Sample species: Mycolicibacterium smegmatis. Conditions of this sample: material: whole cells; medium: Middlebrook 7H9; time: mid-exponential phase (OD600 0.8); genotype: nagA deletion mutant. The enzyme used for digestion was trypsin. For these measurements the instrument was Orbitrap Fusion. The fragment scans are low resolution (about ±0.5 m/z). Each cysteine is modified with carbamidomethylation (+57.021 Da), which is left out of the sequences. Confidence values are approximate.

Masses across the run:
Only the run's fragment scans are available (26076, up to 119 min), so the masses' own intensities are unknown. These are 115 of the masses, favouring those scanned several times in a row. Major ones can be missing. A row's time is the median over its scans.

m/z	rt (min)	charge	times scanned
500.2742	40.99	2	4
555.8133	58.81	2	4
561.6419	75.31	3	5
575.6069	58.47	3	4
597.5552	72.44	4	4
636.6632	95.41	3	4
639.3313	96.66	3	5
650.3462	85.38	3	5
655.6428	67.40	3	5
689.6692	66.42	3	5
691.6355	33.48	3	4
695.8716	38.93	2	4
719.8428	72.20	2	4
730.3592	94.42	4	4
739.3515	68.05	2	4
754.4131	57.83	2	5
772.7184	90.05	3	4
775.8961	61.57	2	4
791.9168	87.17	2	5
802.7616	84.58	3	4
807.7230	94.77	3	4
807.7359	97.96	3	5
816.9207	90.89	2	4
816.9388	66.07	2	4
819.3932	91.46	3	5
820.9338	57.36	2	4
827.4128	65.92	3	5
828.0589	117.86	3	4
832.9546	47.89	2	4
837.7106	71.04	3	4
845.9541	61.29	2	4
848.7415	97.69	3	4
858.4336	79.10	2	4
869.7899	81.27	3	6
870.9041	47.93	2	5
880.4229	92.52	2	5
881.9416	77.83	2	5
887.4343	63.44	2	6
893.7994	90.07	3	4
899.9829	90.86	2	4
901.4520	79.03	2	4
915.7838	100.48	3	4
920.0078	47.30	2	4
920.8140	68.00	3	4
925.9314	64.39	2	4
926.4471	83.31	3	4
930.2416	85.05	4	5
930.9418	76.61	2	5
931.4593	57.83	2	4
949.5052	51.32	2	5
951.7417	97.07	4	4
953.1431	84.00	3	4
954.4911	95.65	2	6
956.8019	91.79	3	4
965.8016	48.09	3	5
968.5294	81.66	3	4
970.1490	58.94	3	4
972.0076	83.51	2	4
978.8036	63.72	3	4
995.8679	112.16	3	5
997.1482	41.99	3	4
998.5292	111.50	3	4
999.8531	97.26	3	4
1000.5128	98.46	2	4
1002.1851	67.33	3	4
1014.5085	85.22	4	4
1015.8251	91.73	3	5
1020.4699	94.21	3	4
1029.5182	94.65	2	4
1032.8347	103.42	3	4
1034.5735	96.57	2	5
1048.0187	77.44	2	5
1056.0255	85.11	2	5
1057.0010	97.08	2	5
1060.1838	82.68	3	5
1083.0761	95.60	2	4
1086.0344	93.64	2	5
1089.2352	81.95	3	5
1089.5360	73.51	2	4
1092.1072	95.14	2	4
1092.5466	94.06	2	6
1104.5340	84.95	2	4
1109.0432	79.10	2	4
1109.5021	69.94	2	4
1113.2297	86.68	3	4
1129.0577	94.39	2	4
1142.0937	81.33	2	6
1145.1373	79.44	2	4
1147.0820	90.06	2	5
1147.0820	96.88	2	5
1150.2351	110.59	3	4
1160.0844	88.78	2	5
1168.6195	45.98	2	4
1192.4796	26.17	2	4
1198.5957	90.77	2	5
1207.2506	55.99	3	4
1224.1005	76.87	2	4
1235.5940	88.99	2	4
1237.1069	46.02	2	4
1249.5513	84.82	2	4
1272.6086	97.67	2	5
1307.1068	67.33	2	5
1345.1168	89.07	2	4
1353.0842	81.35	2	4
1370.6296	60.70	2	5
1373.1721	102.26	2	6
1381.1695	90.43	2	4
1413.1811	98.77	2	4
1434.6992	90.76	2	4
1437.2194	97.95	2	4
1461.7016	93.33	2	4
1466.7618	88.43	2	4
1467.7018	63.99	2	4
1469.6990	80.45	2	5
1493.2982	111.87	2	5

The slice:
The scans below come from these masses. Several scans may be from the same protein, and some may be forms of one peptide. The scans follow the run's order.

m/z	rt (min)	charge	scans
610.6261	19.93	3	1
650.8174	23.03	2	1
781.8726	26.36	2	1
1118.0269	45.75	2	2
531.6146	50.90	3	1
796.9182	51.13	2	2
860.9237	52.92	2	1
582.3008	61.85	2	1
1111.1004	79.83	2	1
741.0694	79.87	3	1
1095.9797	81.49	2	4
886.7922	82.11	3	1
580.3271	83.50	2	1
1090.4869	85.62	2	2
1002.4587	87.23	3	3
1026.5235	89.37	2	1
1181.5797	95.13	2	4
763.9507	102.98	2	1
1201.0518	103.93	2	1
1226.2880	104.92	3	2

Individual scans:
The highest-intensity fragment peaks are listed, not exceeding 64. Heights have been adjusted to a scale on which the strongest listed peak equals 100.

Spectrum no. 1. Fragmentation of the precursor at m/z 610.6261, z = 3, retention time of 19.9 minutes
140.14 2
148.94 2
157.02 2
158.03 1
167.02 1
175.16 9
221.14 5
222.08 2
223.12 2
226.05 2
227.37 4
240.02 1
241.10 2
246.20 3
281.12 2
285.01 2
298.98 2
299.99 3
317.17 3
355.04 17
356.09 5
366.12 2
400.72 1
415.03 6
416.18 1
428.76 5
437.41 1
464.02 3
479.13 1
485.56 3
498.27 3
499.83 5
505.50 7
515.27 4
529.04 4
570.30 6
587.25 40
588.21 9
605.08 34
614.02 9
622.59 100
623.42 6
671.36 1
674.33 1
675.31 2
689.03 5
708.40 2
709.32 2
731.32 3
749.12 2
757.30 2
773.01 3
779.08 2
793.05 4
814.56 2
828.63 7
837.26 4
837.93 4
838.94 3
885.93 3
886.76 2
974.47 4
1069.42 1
Peptide candidates:
  REEGDLRENGGYHAAR	almost certain, 99%
Source protein: Transcription elongation factor GreA (greA, A0R2X1)
Peak identities: [(175.16, "y1"), (246.20, "y2"), (317.17, "y3"), (428.76, "b7^2"), (587.25, "b5"), (588.21, "b5 iso1"), (605.08, "parent-18^3"), (622.59, "y11^2"), (689.03, "b12^2"), (708.40, "y13^2"), (731.32, "y7"), (773.01, "y14^2"), (793.05, "b14^2"), (974.47, "y9")]

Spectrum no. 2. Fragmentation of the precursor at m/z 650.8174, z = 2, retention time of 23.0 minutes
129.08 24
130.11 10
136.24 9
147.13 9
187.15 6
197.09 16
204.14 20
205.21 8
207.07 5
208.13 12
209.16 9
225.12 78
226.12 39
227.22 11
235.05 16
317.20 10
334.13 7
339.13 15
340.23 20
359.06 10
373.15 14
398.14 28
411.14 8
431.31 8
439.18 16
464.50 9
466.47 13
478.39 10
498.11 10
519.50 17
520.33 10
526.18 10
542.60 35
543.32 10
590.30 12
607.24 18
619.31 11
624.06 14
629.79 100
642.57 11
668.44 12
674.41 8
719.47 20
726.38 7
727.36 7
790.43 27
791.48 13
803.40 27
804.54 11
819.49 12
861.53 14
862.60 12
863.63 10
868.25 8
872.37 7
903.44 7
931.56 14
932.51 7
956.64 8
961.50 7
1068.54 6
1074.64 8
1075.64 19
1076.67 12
Peptide candidates:
  M(+15.99)SYIAEAPM(+15.99)KK	highly likely, 90%
Source protein: Histidine triad (HIT) protein (MSMEI_2858, I7G0X1)
Peak identities: [(129.08, "y1-18"), (147.13, "y1"), (207.07, "a2"), (235.05, "b2"), (398.14, "b3"), (590.30, "y5"), (719.47, "y6"), (790.43, "y7"), (791.48, "y7 iso1"), (903.44, "y8")]

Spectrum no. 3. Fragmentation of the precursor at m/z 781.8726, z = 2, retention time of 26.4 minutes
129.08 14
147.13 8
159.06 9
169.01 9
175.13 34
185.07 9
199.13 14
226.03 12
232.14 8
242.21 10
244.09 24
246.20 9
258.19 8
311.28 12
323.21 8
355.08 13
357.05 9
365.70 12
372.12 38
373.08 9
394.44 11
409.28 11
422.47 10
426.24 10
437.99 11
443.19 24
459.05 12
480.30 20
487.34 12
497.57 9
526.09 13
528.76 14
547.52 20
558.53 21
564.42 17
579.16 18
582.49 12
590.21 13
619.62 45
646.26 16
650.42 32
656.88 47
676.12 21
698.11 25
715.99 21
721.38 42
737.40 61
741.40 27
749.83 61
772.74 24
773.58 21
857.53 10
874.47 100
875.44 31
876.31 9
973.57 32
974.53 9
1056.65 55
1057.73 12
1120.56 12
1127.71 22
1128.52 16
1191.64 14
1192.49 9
Peptide candidates:
  NEQAM(+15.99)VHSAVAYAR	almost certain, 99%
Source protein: acetolactate synthase (MSMEI_4545, I7GDW7)
Peak identities: [(175.13, "y1"), (226.03, "b2-18"), (244.09, "b2"), (246.20, "y2"), (355.08, "b3-17"), (372.12, "b3"), (373.08, "b3 iso1"), (409.28, "y3"), (426.24, "b4-17"), (437.99, "y8^2"), (443.19, "b4"), (480.30, "y4"), (487.34, "y9^2"), (590.21, "b5"), (650.42, "y6"), (737.40, "y7"), (772.74, "parent-18^2"), (874.47, "y8"), (875.44, "y8 iso1"), (973.57, "y9"), (974.53, "y9 iso1"), (1120.56, "y10"), (1191.64, "y11"), (1192.49, "y11 iso1")]

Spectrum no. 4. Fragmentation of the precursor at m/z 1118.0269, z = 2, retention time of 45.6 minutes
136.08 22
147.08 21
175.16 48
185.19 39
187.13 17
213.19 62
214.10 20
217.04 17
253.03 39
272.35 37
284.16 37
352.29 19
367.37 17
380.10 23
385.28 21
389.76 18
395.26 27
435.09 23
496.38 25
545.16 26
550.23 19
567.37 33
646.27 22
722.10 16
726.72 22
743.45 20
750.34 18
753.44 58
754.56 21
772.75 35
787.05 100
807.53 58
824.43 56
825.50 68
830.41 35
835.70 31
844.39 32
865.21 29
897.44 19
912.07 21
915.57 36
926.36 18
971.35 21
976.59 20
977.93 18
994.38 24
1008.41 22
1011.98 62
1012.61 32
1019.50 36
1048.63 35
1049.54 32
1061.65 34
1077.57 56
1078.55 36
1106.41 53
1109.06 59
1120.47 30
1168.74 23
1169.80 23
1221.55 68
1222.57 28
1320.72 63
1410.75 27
Peptide candidates:
  LVATYDHDVTTHEWATGYR	almost certain, 99%
Source protein: Protocatechuate 3,4-dioxygenase, beta subunit (pcaH, A0QVK0)
Peak identities: [(136.08, "immonium Y"), (175.16, "y1"), (185.19, "a2"), (213.19, "b2"), (284.16, "b3"), (367.37, "b4-18"), (385.28, "b4"), (395.26, "y3"), (496.38, "y4"), (550.23, "y5-17"), (567.37, "y5"), (753.44, "y6"), (754.56, "y6 iso1"), (787.05, "y13^2"), (844.39, "y14^2"), (897.44, "b8-18"), (915.57, "b8"), (976.59, "y16^2"), (1011.98, "y17^2"), (1019.50, "y8"), (1061.65, "y18^2"), (1109.06, "parent-18^2"), (1120.47, "y9"), (1221.55, "y10"), (1222.57, "y10 iso1"), (1320.72, "y11")]

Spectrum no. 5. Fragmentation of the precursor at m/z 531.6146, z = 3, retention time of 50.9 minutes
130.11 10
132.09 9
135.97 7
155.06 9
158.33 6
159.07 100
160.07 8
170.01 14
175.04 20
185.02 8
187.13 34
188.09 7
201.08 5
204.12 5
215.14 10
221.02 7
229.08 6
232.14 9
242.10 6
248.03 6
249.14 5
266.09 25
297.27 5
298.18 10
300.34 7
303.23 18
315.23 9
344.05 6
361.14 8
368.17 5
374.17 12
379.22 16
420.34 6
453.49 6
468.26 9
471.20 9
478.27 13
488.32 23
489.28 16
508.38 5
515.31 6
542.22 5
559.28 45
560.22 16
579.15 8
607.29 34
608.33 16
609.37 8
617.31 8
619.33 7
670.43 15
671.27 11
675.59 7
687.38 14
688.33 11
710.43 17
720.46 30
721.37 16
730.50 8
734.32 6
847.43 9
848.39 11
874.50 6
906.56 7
Peptide candidates:
  HQLVEIWQANAAGR	almost certain, 99%
Source protein: Protocatechuate 3,4-dioxygenase, beta subunit (pcaH, A0QVK0)
Peak identities: [(159.07, "immonium W"), (175.04, "y1"), (215.14, "y2-17"), (232.14, "y2"), (248.03, "b2-18"), (266.09, "b2"), (303.23, "y3"), (361.14, "b3-18"), (374.17, "y4"), (379.22, "b3"), (471.20, "y5-17"), (478.27, "b4"), (488.32, "y5"), (542.22, "y6-17"), (559.28, "y6"), (560.22, "y6 iso1"), (607.29, "b5"), (608.33, "b5 iso1"), (687.38, "y7"), (720.46, "b6"), (721.37, "b6 iso1"), (906.56, "b7")]

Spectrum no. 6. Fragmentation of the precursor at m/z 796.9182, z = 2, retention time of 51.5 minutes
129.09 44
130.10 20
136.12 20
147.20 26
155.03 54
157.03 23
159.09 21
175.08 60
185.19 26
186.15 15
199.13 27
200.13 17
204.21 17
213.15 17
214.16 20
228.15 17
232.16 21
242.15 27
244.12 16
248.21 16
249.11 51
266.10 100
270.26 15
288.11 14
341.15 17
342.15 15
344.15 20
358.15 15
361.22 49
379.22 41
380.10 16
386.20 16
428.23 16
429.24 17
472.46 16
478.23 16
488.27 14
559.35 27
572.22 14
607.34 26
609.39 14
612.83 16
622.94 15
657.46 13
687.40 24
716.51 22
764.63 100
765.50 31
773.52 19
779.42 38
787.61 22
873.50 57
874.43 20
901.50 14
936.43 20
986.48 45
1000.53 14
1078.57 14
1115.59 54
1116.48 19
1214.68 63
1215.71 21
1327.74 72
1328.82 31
Same neutral mass as scan 5, in a different charge state. Recurring here: that scan's b3, b4, b5, y1, y2, y5, y6 and y7.
Peptide candidates:
  HQLVEIWQANAAGR	almost certain, 99%
Source protein: Protocatechuate 3,4-dioxygenase, beta subunit (pcaH, A0QVK0)
Peak identities: [(159.09, "immonium W"), (175.08, "y1"), (214.16, "y2-18"), (232.16, "y2"), (248.21, "b2-18"), (249.11, "b2-17"), (266.10, "b2"), (344.15, "y7^2"), (361.22, "b3-18"), (379.22, "b3"), (478.23, "b4"), (488.27, "y5"), (559.35, "y6"), (607.34, "b5"), (687.40, "y7"), (873.50, "y8"), (874.43, "y8 iso1"), (986.48, "y9"), (1115.59, "y10"), (1116.48, "y10 iso1"), (1214.68, "y11"), (1215.71, "y11 iso1"), (1327.74, "y12"), (1328.82, "y12 iso1")]

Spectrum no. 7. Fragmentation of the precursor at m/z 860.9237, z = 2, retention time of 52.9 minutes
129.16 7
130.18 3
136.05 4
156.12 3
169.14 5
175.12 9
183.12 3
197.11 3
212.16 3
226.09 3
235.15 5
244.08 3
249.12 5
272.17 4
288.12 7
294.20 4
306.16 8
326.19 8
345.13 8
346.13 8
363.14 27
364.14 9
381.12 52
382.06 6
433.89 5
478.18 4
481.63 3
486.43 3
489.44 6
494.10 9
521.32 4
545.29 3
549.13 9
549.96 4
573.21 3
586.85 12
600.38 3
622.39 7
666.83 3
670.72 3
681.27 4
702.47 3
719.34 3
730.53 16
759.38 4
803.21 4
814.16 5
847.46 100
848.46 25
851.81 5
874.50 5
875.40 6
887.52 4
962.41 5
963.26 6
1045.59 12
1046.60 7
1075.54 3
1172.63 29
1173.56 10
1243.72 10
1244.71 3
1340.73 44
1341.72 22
Peptide candidates:
  DQHPAPLDPNFTGVGR	almost certain, 99%
Source protein: Protocatechuate 3,4-dioxygenase, beta subunit (pcaH, A0QVK0)
Peak identities: [(175.12, "y1"), (226.09, "b2-18"), (244.08, "b2"), (363.14, "b3-18"), (381.12, "b3"), (382.06, "b3 iso1"), (478.18, "b4"), (489.44, "y5"), (521.32, "a5"), (549.13, "b5"), (549.96, "b5 iso1"), (586.85, "y11^2"), (622.39, "y12^2"), (730.53, "y14-18^2"), (759.38, "b7"), (847.46, "y8"), (848.46, "y8 iso1"), (874.50, "b8"), (962.41, "y9"), (1075.54, "y10"), (1172.63, "y11"), (1173.56, "y11 iso1"), (1243.72, "y12"), (1244.71, "y12 iso1"), (1340.73, "y13"), (1341.72, "y13 iso1")]

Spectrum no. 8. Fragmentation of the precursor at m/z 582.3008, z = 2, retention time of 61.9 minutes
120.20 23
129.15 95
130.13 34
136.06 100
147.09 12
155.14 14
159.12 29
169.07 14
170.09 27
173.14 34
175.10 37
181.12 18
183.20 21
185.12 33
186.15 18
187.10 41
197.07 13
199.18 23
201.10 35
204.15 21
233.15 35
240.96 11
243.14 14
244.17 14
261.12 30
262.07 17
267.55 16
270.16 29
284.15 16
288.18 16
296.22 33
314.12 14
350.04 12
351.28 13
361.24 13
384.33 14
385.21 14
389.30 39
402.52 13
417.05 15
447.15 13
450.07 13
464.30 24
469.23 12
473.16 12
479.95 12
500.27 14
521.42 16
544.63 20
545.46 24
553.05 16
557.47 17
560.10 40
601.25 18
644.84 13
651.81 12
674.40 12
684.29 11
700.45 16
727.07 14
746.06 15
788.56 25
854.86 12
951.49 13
Peptide candidates:
  VTLVSAEPYQG	almost certain, 99%
Source protein: Transcription elongation factor GreA (greA, A0R2X1)
Peak identities: [(136.06, "immonium Y"), (173.14, "a2"), (183.20, "b2-18"), (201.10, "b2"), (204.15, "y2"), (296.22, "b3-18"), (314.12, "b3"), (464.30, "y4"), (500.27, "b5"), (700.45, "b7")]

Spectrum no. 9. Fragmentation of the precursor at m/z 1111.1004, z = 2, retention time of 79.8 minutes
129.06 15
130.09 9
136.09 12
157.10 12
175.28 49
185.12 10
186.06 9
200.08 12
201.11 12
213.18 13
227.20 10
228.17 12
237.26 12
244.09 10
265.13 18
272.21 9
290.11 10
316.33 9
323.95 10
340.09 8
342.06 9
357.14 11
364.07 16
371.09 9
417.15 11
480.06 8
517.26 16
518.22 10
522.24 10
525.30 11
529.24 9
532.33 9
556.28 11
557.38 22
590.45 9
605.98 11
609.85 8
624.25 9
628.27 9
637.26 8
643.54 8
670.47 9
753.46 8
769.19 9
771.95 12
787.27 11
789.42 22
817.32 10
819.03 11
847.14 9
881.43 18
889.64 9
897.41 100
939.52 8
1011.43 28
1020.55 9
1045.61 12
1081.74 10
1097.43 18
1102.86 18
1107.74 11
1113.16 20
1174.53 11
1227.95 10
Peptide candidates:
  AELDQLIANRPVIAAEINDR	highly likely, 90%
Source protein: Transcription elongation factor GreA (greA, A0R2X1)
Peak identities: [(157.10, "y1-18"), (175.28, "y1"), (201.11, "b2"), (272.21, "y2-18"), (290.11, "y2"), (517.26, "y4"), (529.24, "a5"), (557.38, "b5"), (628.27, "y5-18"), (670.47, "b6"), (897.41, "y16^2"), (1097.43, "y10")]

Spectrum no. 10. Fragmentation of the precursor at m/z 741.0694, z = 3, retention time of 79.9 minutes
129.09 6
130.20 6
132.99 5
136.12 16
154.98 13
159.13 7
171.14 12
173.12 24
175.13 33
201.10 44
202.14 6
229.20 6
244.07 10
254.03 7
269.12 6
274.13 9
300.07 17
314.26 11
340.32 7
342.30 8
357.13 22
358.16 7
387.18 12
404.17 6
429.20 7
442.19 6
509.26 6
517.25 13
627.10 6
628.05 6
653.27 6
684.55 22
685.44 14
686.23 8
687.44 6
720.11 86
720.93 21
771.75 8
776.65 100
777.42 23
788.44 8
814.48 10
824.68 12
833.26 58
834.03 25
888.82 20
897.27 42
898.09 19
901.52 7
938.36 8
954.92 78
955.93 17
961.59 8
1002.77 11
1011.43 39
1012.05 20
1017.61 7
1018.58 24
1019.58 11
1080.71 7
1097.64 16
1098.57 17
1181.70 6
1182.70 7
The same neutral mass as scan 9, at another charge and at about the same time. The peaks in common include scan 9's b2, y1, y4, y10 and y16^2.
Peptide candidates:
  AELDQLIANRPVIAAEINDR	almost certain, 99%
Source protein: Transcription elongation factor GreA (greA, A0R2X1)
Peak identities: [(173.12, "a2"), (175.13, "y1"), (201.10, "b2"), (314.26, "b3"), (387.18, "y3-17"), (404.17, "y3"), (429.20, "b4"), (517.25, "y4"), (653.27, "b6-17"), (684.55, "y12^2"), (720.11, "y13^2"), (776.65, "y14^2"), (833.26, "y15^2"), (897.27, "y16^2"), (901.52, "y8"), (954.92, "y17^2"), (1011.43, "y18^2"), (1097.64, "y10")]

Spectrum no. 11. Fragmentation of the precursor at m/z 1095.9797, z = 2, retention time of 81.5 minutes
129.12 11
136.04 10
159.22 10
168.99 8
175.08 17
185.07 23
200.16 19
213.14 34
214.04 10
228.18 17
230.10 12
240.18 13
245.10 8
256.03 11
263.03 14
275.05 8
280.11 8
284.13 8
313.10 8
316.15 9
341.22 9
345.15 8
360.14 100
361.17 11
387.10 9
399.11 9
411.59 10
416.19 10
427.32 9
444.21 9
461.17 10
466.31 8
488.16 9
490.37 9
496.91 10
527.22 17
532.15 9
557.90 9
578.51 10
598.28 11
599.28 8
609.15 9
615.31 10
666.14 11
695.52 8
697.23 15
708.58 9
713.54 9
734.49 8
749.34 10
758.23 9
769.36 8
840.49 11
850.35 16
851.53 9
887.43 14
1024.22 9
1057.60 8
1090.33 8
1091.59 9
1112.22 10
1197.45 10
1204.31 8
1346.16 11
Peptide candidates:
  AAADEASAAEESAIEQVSTPDE	highly likely, 90%
Source protein: Uncharacterized protein (MSMEI_5618, I7GFQ3)
Peak identities: [(245.10, "y2-18"), (263.03, "y2"), (360.14, "y3"), (361.17, "y3 iso1"), (461.17, "y4"), (598.28, "b7-18"), (758.23, "b9 or y7-17"), (887.43, "b10")]

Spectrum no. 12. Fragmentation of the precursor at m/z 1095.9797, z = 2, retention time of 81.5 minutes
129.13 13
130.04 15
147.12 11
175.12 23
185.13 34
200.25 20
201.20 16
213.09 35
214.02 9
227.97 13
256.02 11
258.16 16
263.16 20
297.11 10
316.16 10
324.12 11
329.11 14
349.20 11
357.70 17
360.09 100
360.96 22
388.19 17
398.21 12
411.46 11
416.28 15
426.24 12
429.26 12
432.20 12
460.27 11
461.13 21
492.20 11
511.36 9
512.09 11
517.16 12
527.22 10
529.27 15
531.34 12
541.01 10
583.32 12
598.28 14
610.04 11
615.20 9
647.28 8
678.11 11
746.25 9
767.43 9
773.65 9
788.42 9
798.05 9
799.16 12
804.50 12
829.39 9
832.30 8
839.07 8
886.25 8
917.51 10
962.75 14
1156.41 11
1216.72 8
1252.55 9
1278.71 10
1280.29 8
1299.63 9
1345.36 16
The same precursor as scan 11 and at about the same time. Recurring here: that scan's y2, y3 and y4.
Peptide candidates:
  AAADEASAAEESAIEQVSTPDE	highly likely, 90%
Source protein: Uncharacterized protein (MSMEI_5618, I7GFQ3)
Peak identities: [(130.04, "y1-18"), (263.16, "y2"), (329.11, "b4"), (360.09, "y3"), (360.96, "y3 iso1"), (461.13, "y4"), (529.27, "b6"), (598.28, "b7-18"), (647.28, "y6"), (1156.41, "b13-18")]

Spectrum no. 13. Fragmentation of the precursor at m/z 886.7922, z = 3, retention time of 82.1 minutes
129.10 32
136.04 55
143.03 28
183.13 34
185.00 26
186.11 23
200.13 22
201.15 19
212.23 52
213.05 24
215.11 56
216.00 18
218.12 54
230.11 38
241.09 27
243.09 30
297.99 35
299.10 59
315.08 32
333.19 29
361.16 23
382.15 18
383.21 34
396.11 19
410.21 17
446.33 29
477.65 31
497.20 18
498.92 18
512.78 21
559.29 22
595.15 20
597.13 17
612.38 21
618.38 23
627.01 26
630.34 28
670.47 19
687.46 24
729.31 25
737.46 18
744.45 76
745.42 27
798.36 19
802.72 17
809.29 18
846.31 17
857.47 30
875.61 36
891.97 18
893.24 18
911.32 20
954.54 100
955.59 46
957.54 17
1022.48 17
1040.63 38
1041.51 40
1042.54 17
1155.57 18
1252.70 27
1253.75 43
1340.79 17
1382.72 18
Peptide candidates:
  QEGISDGKLEVYSPNSPLGGALLDAK	almost certain, 99%
Source protein: Transcription elongation factor GreA (greA, A0R2X1)
Peak identities: [(129.10, "y1-18"), (136.04, "immonium Y"), (200.13, "y2-18"), (218.12, "y2"), (230.11, "a2"), (241.09, "b2-17"), (315.08, "b3"), (333.19, "y3"), (410.21, "b4-18"), (446.33, "y4"), (497.20, "b5-18"), (559.29, "y5"), (612.38, "y6-18"), (627.01, "y13^2"), (630.34, "y6"), (670.47, "y14^2"), (687.46, "y7"), (744.45, "y8"), (745.42, "y8 iso1"), (798.36, "b8-17"), (809.29, "b15^2"), (857.47, "y9"), (954.54, "y10"), (955.59, "y10 iso1"), (1041.51, "y11"), (1042.54, "y11 iso1"), (1155.57, "y12"), (1252.70, "y13")]

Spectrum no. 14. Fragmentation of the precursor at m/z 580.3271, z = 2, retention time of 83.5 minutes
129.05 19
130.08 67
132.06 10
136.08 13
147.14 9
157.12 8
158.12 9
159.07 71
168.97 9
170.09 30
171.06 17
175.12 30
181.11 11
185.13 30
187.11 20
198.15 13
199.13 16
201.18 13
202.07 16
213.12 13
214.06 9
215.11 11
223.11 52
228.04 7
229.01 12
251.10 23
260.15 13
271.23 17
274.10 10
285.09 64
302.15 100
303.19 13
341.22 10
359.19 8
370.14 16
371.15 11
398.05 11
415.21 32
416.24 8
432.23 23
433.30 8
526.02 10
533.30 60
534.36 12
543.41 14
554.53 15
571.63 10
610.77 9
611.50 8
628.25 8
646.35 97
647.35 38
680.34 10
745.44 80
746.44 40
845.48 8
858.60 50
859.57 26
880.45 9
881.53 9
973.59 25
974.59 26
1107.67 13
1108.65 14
Peptide candidates:
  WDIVLTGSLR	almost certain, 99%
Source protein: Protocatechuate 3,4-dioxygenase, beta subunit (pcaH, A0QVK0)
Peak identities: [(157.12, "y1-18"), (158.12, "y1-17"), (175.12, "y1"), (274.10, "a2"), (302.15, "b2"), (415.21, "b3"), (416.24, "b3 iso1"), (432.23, "y4"), (433.30, "y4 iso1"), (533.30, "y5"), (534.36, "y5 iso1"), (628.25, "y6-18"), (646.35, "y6"), (647.35, "y6 iso1"), (745.44, "y7"), (746.44, "y7 iso1"), (858.60, "y8"), (859.57, "y8 iso1"), (973.59, "y9")]

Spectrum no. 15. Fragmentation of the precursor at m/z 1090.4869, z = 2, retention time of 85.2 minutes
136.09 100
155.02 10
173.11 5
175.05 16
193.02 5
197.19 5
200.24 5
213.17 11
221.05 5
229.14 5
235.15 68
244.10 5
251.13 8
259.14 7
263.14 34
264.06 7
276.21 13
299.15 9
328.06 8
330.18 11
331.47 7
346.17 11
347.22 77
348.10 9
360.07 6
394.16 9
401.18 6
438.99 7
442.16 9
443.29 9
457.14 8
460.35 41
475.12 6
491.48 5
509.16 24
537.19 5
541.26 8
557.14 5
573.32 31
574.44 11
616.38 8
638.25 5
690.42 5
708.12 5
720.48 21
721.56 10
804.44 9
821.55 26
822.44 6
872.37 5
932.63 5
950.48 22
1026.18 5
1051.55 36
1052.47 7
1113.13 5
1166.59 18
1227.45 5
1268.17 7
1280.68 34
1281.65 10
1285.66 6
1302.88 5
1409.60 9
Peptide candidates:
  VYYDDDENDTETFLIATR	almost certain, 99%
Source protein: Transcription elongation factor GreA (greA, A0R2X1)
Peak identities: [(136.09, "immonium Y"), (175.05, "y1"), (235.15, "a2"), (259.14, "y2-17"), (263.14, "b2"), (276.21, "y2"), (330.18, "y3-17"), (347.22, "y3"), (460.35, "y4"), (541.26, "b4"), (573.32, "y5"), (574.44, "y5 iso1"), (638.25, "b5-18"), (720.48, "y6"), (721.56, "y6 iso1"), (804.44, "y7-17"), (821.55, "y7"), (822.44, "y7 iso1"), (872.37, "a7"), (932.63, "y8-18"), (950.48, "y8"), (1051.55, "y9"), (1052.47, "y9 iso1"), (1166.59, "y10"), (1280.68, "y11"), (1281.65, "y11 iso1"), (1409.60, "y12")]

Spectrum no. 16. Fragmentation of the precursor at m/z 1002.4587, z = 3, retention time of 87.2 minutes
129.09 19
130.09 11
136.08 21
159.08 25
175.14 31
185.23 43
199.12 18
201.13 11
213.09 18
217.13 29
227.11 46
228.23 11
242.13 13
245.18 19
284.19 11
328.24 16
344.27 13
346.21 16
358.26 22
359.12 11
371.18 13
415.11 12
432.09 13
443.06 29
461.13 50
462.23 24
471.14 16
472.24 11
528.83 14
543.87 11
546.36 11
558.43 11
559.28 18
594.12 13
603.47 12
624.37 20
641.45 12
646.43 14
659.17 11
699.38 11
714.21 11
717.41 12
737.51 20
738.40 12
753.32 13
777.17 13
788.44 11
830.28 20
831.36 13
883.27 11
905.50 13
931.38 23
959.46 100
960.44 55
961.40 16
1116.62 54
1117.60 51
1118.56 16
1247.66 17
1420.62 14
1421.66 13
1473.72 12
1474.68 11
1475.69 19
Peptide candidates:
  RGEGGSAGSAEPFTDIPEMPDEEGLMVAR	highly likely, 90%
Source protein: Histidine triad (HIT) protein (MSMEI_2858, I7G0X1)
Peak identities: [(129.09, "a1"), (175.14, "y1"), (328.24, "y3-17"), (528.83, "b12^2"), (624.37, "y11^2"), (646.43, "y6"), (737.51, "y13^2"), (830.28, "b10"), (831.36, "b10 iso1"), (959.46, "b11"), (960.44, "b11 iso1"), (1116.62, "y10"), (1247.66, "y11"), (1473.72, "y13"), (1474.68, "y13 iso1")]

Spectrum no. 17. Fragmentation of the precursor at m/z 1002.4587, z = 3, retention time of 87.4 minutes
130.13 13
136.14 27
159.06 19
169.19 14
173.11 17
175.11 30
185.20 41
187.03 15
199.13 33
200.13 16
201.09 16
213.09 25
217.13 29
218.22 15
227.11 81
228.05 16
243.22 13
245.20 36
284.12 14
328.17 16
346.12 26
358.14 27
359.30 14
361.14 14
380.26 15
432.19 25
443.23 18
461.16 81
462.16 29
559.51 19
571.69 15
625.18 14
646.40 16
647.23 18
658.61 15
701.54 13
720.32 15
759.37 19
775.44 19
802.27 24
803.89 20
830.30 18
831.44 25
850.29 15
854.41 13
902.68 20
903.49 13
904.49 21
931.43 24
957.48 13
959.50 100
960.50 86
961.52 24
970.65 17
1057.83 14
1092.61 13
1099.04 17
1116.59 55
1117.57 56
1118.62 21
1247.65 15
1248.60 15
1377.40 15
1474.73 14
The same precursor as scan 16 and at about the same time. The peaks in common include scan 16's b10, b11, y1, y6, y10 and y11.
Peptide candidates:
  RGEGGSAGSAEPFTDIPEMPDEEGLMVAR	highly likely, 90%
Source protein: Histidine triad (HIT) protein (MSMEI_2858, I7G0X1)
Peak identities: [(173.11, "y3^2"), (175.11, "y1"), (380.26, "b9^2"), (646.40, "y6"), (701.54, "b15-18^2"), (759.37, "b9"), (775.44, "y7"), (830.30, "b10"), (904.49, "y8"), (931.43, "a11"), (959.50, "b11"), (1116.59, "y10"), (1247.65, "y11")]

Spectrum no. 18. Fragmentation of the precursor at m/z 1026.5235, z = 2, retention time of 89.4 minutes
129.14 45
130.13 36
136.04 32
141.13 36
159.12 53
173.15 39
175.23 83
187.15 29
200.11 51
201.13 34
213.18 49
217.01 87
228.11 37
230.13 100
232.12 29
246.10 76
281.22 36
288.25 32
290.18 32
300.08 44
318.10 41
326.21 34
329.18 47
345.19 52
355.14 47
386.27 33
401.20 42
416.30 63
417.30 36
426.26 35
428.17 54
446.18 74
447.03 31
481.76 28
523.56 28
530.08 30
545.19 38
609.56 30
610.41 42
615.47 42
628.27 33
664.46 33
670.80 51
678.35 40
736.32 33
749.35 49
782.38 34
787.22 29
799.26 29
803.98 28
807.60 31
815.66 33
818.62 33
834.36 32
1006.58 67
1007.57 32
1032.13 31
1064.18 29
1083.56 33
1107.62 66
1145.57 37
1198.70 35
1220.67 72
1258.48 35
Peptide candidates:
  TDTQVTWLTQEAFDRLK	almost certain, 99%
Source protein: Transcription elongation factor GreA (greA, A0R2X1)
Peak identities: [(129.14, "y1-18"), (159.12, "immonium W"), (217.01, "b2"), (290.18, "a3"), (300.08, "b3-18"), (318.10, "b3"), (416.30, "y3"), (428.17, "b4-18"), (446.18, "b4"), (447.03, "b4 iso1"), (545.19, "b5"), (628.27, "b6-18"), (678.35, "y5"), (749.35, "y6"), (803.98, "y13^2"), (1006.58, "y8"), (1007.57, "y8 iso1"), (1107.62, "y9"), (1220.67, "y10")]

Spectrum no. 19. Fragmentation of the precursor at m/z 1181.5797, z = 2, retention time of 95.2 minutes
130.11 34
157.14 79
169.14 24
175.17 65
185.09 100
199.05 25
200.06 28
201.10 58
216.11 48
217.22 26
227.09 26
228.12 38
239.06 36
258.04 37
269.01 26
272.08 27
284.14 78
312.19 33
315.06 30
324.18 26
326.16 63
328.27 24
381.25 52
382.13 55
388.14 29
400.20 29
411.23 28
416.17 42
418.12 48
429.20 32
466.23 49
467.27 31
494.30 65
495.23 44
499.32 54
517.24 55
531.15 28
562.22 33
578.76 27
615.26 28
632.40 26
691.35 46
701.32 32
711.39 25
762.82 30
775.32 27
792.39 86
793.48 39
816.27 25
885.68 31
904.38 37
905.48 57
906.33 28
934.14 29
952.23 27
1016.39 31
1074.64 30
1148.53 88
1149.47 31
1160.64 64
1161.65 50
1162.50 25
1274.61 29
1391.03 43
Peptide candidates:
  ALVSQSDISAEINEITESYHR	almost certain, 99%
Source protein: Protocatechuate 3,4-dioxygenase, beta subunit (pcaH, A0QVK0)
Peak identities: [(157.14, "a2 or y1-18"), (175.17, "y1"), (185.09, "b2"), (284.14, "b3"), (312.19, "y2"), (499.32, "b5"), (562.22, "y4"), (691.35, "y5"), (701.32, "b7"), (775.32, "y6-17"), (792.39, "y6"), (793.48, "y6 iso1"), (905.48, "y7"), (906.33, "y7 iso1"), (1148.53, "y9"), (1149.47, "y9 iso1")]

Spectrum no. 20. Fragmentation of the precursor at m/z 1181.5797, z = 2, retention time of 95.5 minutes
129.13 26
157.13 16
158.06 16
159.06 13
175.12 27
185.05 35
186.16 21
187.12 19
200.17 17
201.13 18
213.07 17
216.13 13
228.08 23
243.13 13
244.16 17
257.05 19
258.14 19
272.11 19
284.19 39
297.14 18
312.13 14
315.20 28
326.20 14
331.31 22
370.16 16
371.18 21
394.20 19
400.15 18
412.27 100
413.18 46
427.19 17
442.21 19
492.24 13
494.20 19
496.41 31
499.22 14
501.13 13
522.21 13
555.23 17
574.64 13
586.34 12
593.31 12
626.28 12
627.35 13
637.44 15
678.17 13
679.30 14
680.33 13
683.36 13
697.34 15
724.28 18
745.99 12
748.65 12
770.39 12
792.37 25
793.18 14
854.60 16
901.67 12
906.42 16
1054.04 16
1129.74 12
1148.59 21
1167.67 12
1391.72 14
Same precursor as scan 19 and at about the same time. The peaks in common include scan 19's b2, b3, b5, y1, y2, y6 and y9.
Peptide candidates:
  ALVSQSDISAEINEITESYHR	almost certain, 99%
Source protein: Protocatechuate 3,4-dioxygenase, beta subunit (pcaH, A0QVK0)
Peak identities: [(157.13, "a2 or y1-18"), (175.12, "y1"), (185.05, "b2"), (284.19, "b3"), (312.13, "y2"), (371.18, "b4"), (499.22, "b5"), (586.34, "b6"), (683.36, "b7-18"), (792.37, "y6"), (793.18, "y6 iso1"), (1148.59, "y9")]

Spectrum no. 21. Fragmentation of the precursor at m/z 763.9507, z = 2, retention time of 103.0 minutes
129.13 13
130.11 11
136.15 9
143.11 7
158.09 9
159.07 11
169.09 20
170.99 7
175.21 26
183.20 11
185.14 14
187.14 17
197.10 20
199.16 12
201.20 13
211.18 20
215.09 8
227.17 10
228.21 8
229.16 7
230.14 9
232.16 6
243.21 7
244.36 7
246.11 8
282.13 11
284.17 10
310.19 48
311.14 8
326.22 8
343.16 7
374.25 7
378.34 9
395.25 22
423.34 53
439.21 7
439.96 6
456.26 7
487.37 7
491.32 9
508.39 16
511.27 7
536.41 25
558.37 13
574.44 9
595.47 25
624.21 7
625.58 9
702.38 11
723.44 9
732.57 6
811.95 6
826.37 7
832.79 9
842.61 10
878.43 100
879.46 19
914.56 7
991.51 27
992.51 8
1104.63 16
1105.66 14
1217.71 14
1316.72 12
Peptide candidates:
  LPVLLLPADTFATR	almost certain, 98%
Source protein: acetolactate synthase (MSMEI_4545, I7GDW7)
Peak identities: [(158.09, "y1-17"), (175.21, "y1"), (183.20, "a2"), (211.18, "b2"), (282.13, "a3"), (310.19, "b3"), (395.25, "a4"), (423.34, "b4"), (439.96, "y8^2"), (487.37, "y9-18^2"), (508.39, "a5"), (536.41, "b5"), (595.47, "y5"), (878.43, "y8"), (879.46, "y8 iso1"), (914.56, "b9-18"), (991.51, "y9"), (992.51, "y9 iso1"), (1104.63, "y10"), (1105.66, "y10 iso1"), (1217.71, "y11"), (1316.72, "y12")]

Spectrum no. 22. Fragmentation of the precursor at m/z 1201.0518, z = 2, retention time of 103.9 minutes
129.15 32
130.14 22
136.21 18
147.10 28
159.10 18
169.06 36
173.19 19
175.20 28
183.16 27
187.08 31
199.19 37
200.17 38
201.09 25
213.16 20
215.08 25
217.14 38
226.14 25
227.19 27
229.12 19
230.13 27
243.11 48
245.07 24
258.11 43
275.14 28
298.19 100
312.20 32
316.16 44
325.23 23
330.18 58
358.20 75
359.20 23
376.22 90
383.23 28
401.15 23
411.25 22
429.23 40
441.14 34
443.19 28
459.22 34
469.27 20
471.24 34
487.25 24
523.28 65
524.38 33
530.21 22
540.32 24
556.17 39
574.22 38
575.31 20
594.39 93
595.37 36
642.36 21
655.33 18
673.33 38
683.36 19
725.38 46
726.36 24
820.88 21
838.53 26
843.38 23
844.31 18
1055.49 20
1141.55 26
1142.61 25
Peptide candidates:
  VSELEDLTEDESSELMAFTQK	almost certain, 99%
Source protein: Histidine triad (HIT) protein (MSMEI_2858, I7G0X1)
Peak identities: [(129.15, "y1-18"), (147.10, "y1"), (159.10, "a2"), (169.06, "b2-18"), (187.08, "b2"), (275.14, "y2"), (298.19, "b3-18"), (316.16, "b3"), (376.22, "y3"), (401.15, "a4"), (411.25, "b4-18"), (429.23, "b4"), (523.28, "y4"), (530.21, "a5"), (540.32, "b5-18"), (594.39, "y5"), (595.37, "y5 iso1"), (655.33, "b6-18"), (673.33, "b6"), (725.38, "y6"), (726.36, "y6 iso1"), (838.53, "y7"), (1141.55, "y10")]

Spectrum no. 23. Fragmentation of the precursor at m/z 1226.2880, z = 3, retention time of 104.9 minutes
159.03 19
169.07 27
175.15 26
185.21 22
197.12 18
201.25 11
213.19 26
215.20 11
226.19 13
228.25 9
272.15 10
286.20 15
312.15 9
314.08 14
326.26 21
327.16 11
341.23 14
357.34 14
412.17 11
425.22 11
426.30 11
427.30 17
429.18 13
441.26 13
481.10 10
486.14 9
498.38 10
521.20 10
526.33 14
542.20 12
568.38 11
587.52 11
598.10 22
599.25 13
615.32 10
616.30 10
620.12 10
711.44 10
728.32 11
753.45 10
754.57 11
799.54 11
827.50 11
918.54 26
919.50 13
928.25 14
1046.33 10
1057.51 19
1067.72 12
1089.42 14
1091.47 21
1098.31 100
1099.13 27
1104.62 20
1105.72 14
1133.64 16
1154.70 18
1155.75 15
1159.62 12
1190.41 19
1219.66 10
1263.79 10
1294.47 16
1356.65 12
Peptide candidates:
  VLTDPVETGTATIAIPQDVQAEAHDWPVSLFAER	highly likely, 90%
Source protein: acetolactate synthase (MSMEI_4545, I7GDW7)
Peak identities: [(159.03, "immonium W"), (175.15, "y1"), (185.21, "a2"), (213.19, "b2"), (286.20, "a3 or y2-18"), (429.18, "b4"), (526.33, "b5"), (754.57, "b7"), (827.50, "a8"), (918.54, "y8"), (919.50, "y8 iso1"), (1098.31, "y19^2"), (1104.62, "y9"), (1105.72, "y9 iso1"), (1154.70, "y20^2"), (1190.41, "y21^2"), (1219.66, "y10"), (1356.65, "y11")]

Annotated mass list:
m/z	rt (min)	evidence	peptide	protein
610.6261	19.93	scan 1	REEGDLRENGGYHAAR	greA
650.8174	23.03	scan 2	M(+15.99)SYIAEAPM(+15.99)KK	Histidine triad (HIT) protein (I7G0X1)
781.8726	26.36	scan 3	NEQAM(+15.99)VHSAVAYAR	acetolactate synthase (I7GDW7)
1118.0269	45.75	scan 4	LVATYDHDVTTHEWATGYR	pcaH
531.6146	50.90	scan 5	HQLVEIWQANAAGR	pcaH
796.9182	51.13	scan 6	HQLVEIWQANAAGR	pcaH
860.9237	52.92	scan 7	DQHPAPLDPNFTGVGR	pcaH
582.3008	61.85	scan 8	VTLVSAEPYQG	greA
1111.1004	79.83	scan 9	AELDQLIANRPVIAAEINDR	greA
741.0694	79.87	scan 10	AELDQLIANRPVIAAEINDR	greA
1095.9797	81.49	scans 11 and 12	AAADEASAAEESAIEQVSTPDE	Uncharacterized protein (I7GFQ3)
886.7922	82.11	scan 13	QEGISDGKLEVYSPNSPLGGALLDAK	greA
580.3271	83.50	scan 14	WDIVLTGSLR	pcaH
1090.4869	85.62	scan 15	VYYDDDENDTETFLIATR	greA
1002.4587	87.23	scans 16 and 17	RGEGGSAGSAEPFTDIPEMPDEEGLMVAR	Histidine triad (HIT) protein (I7G0X1)
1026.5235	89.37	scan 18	TDTQVTWLTQEAFDRLK	greA
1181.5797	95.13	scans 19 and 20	ALVSQSDISAEINEITESYHR	pcaH
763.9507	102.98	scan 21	LPVLLLPADTFATR	acetolactate synthase (I7GDW7)
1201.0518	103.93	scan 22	VSELEDLTEDESSELMAFTQK	Histidine triad (HIT) protein (I7G0X1)
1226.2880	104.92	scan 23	VLTDPVETGTATIAIPQDVQAEAHDWPVSLFAER	acetolactate synthase (I7GDW7)

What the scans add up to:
- Scans 1, 8, 9, 10, 13, 15 and 18: 6 peptides of Transcription elongation factor GreA (greA, A0R2X1). These scans cover residues 2-54, 94-137 and 154-164 of its 164 residues.
- Scans 2, 16, 17 and 22: 3 peptides of Histidine triad (HIT) protein (MSMEI_2858, I7G0X1). These scans cover residues 29-68 and 94-114 of its 205 residues.
- Scans 3, 21 and 23: 3 peptides of acetolactate synthase (MSMEI_4545, I7GDW7). These scans cover residues 88-101, 134-147 and 196-229 of its 649 residues.
- Scans 4, 5, 6, 7, 14, 19 and 20: 5 peptides of Protocatechuate 3,4-dioxygenase, beta subunit (pcaH, A0QVK0). These scans cover residues 2-22, 105-118, 124-139 and 215-243 of its 248 residues.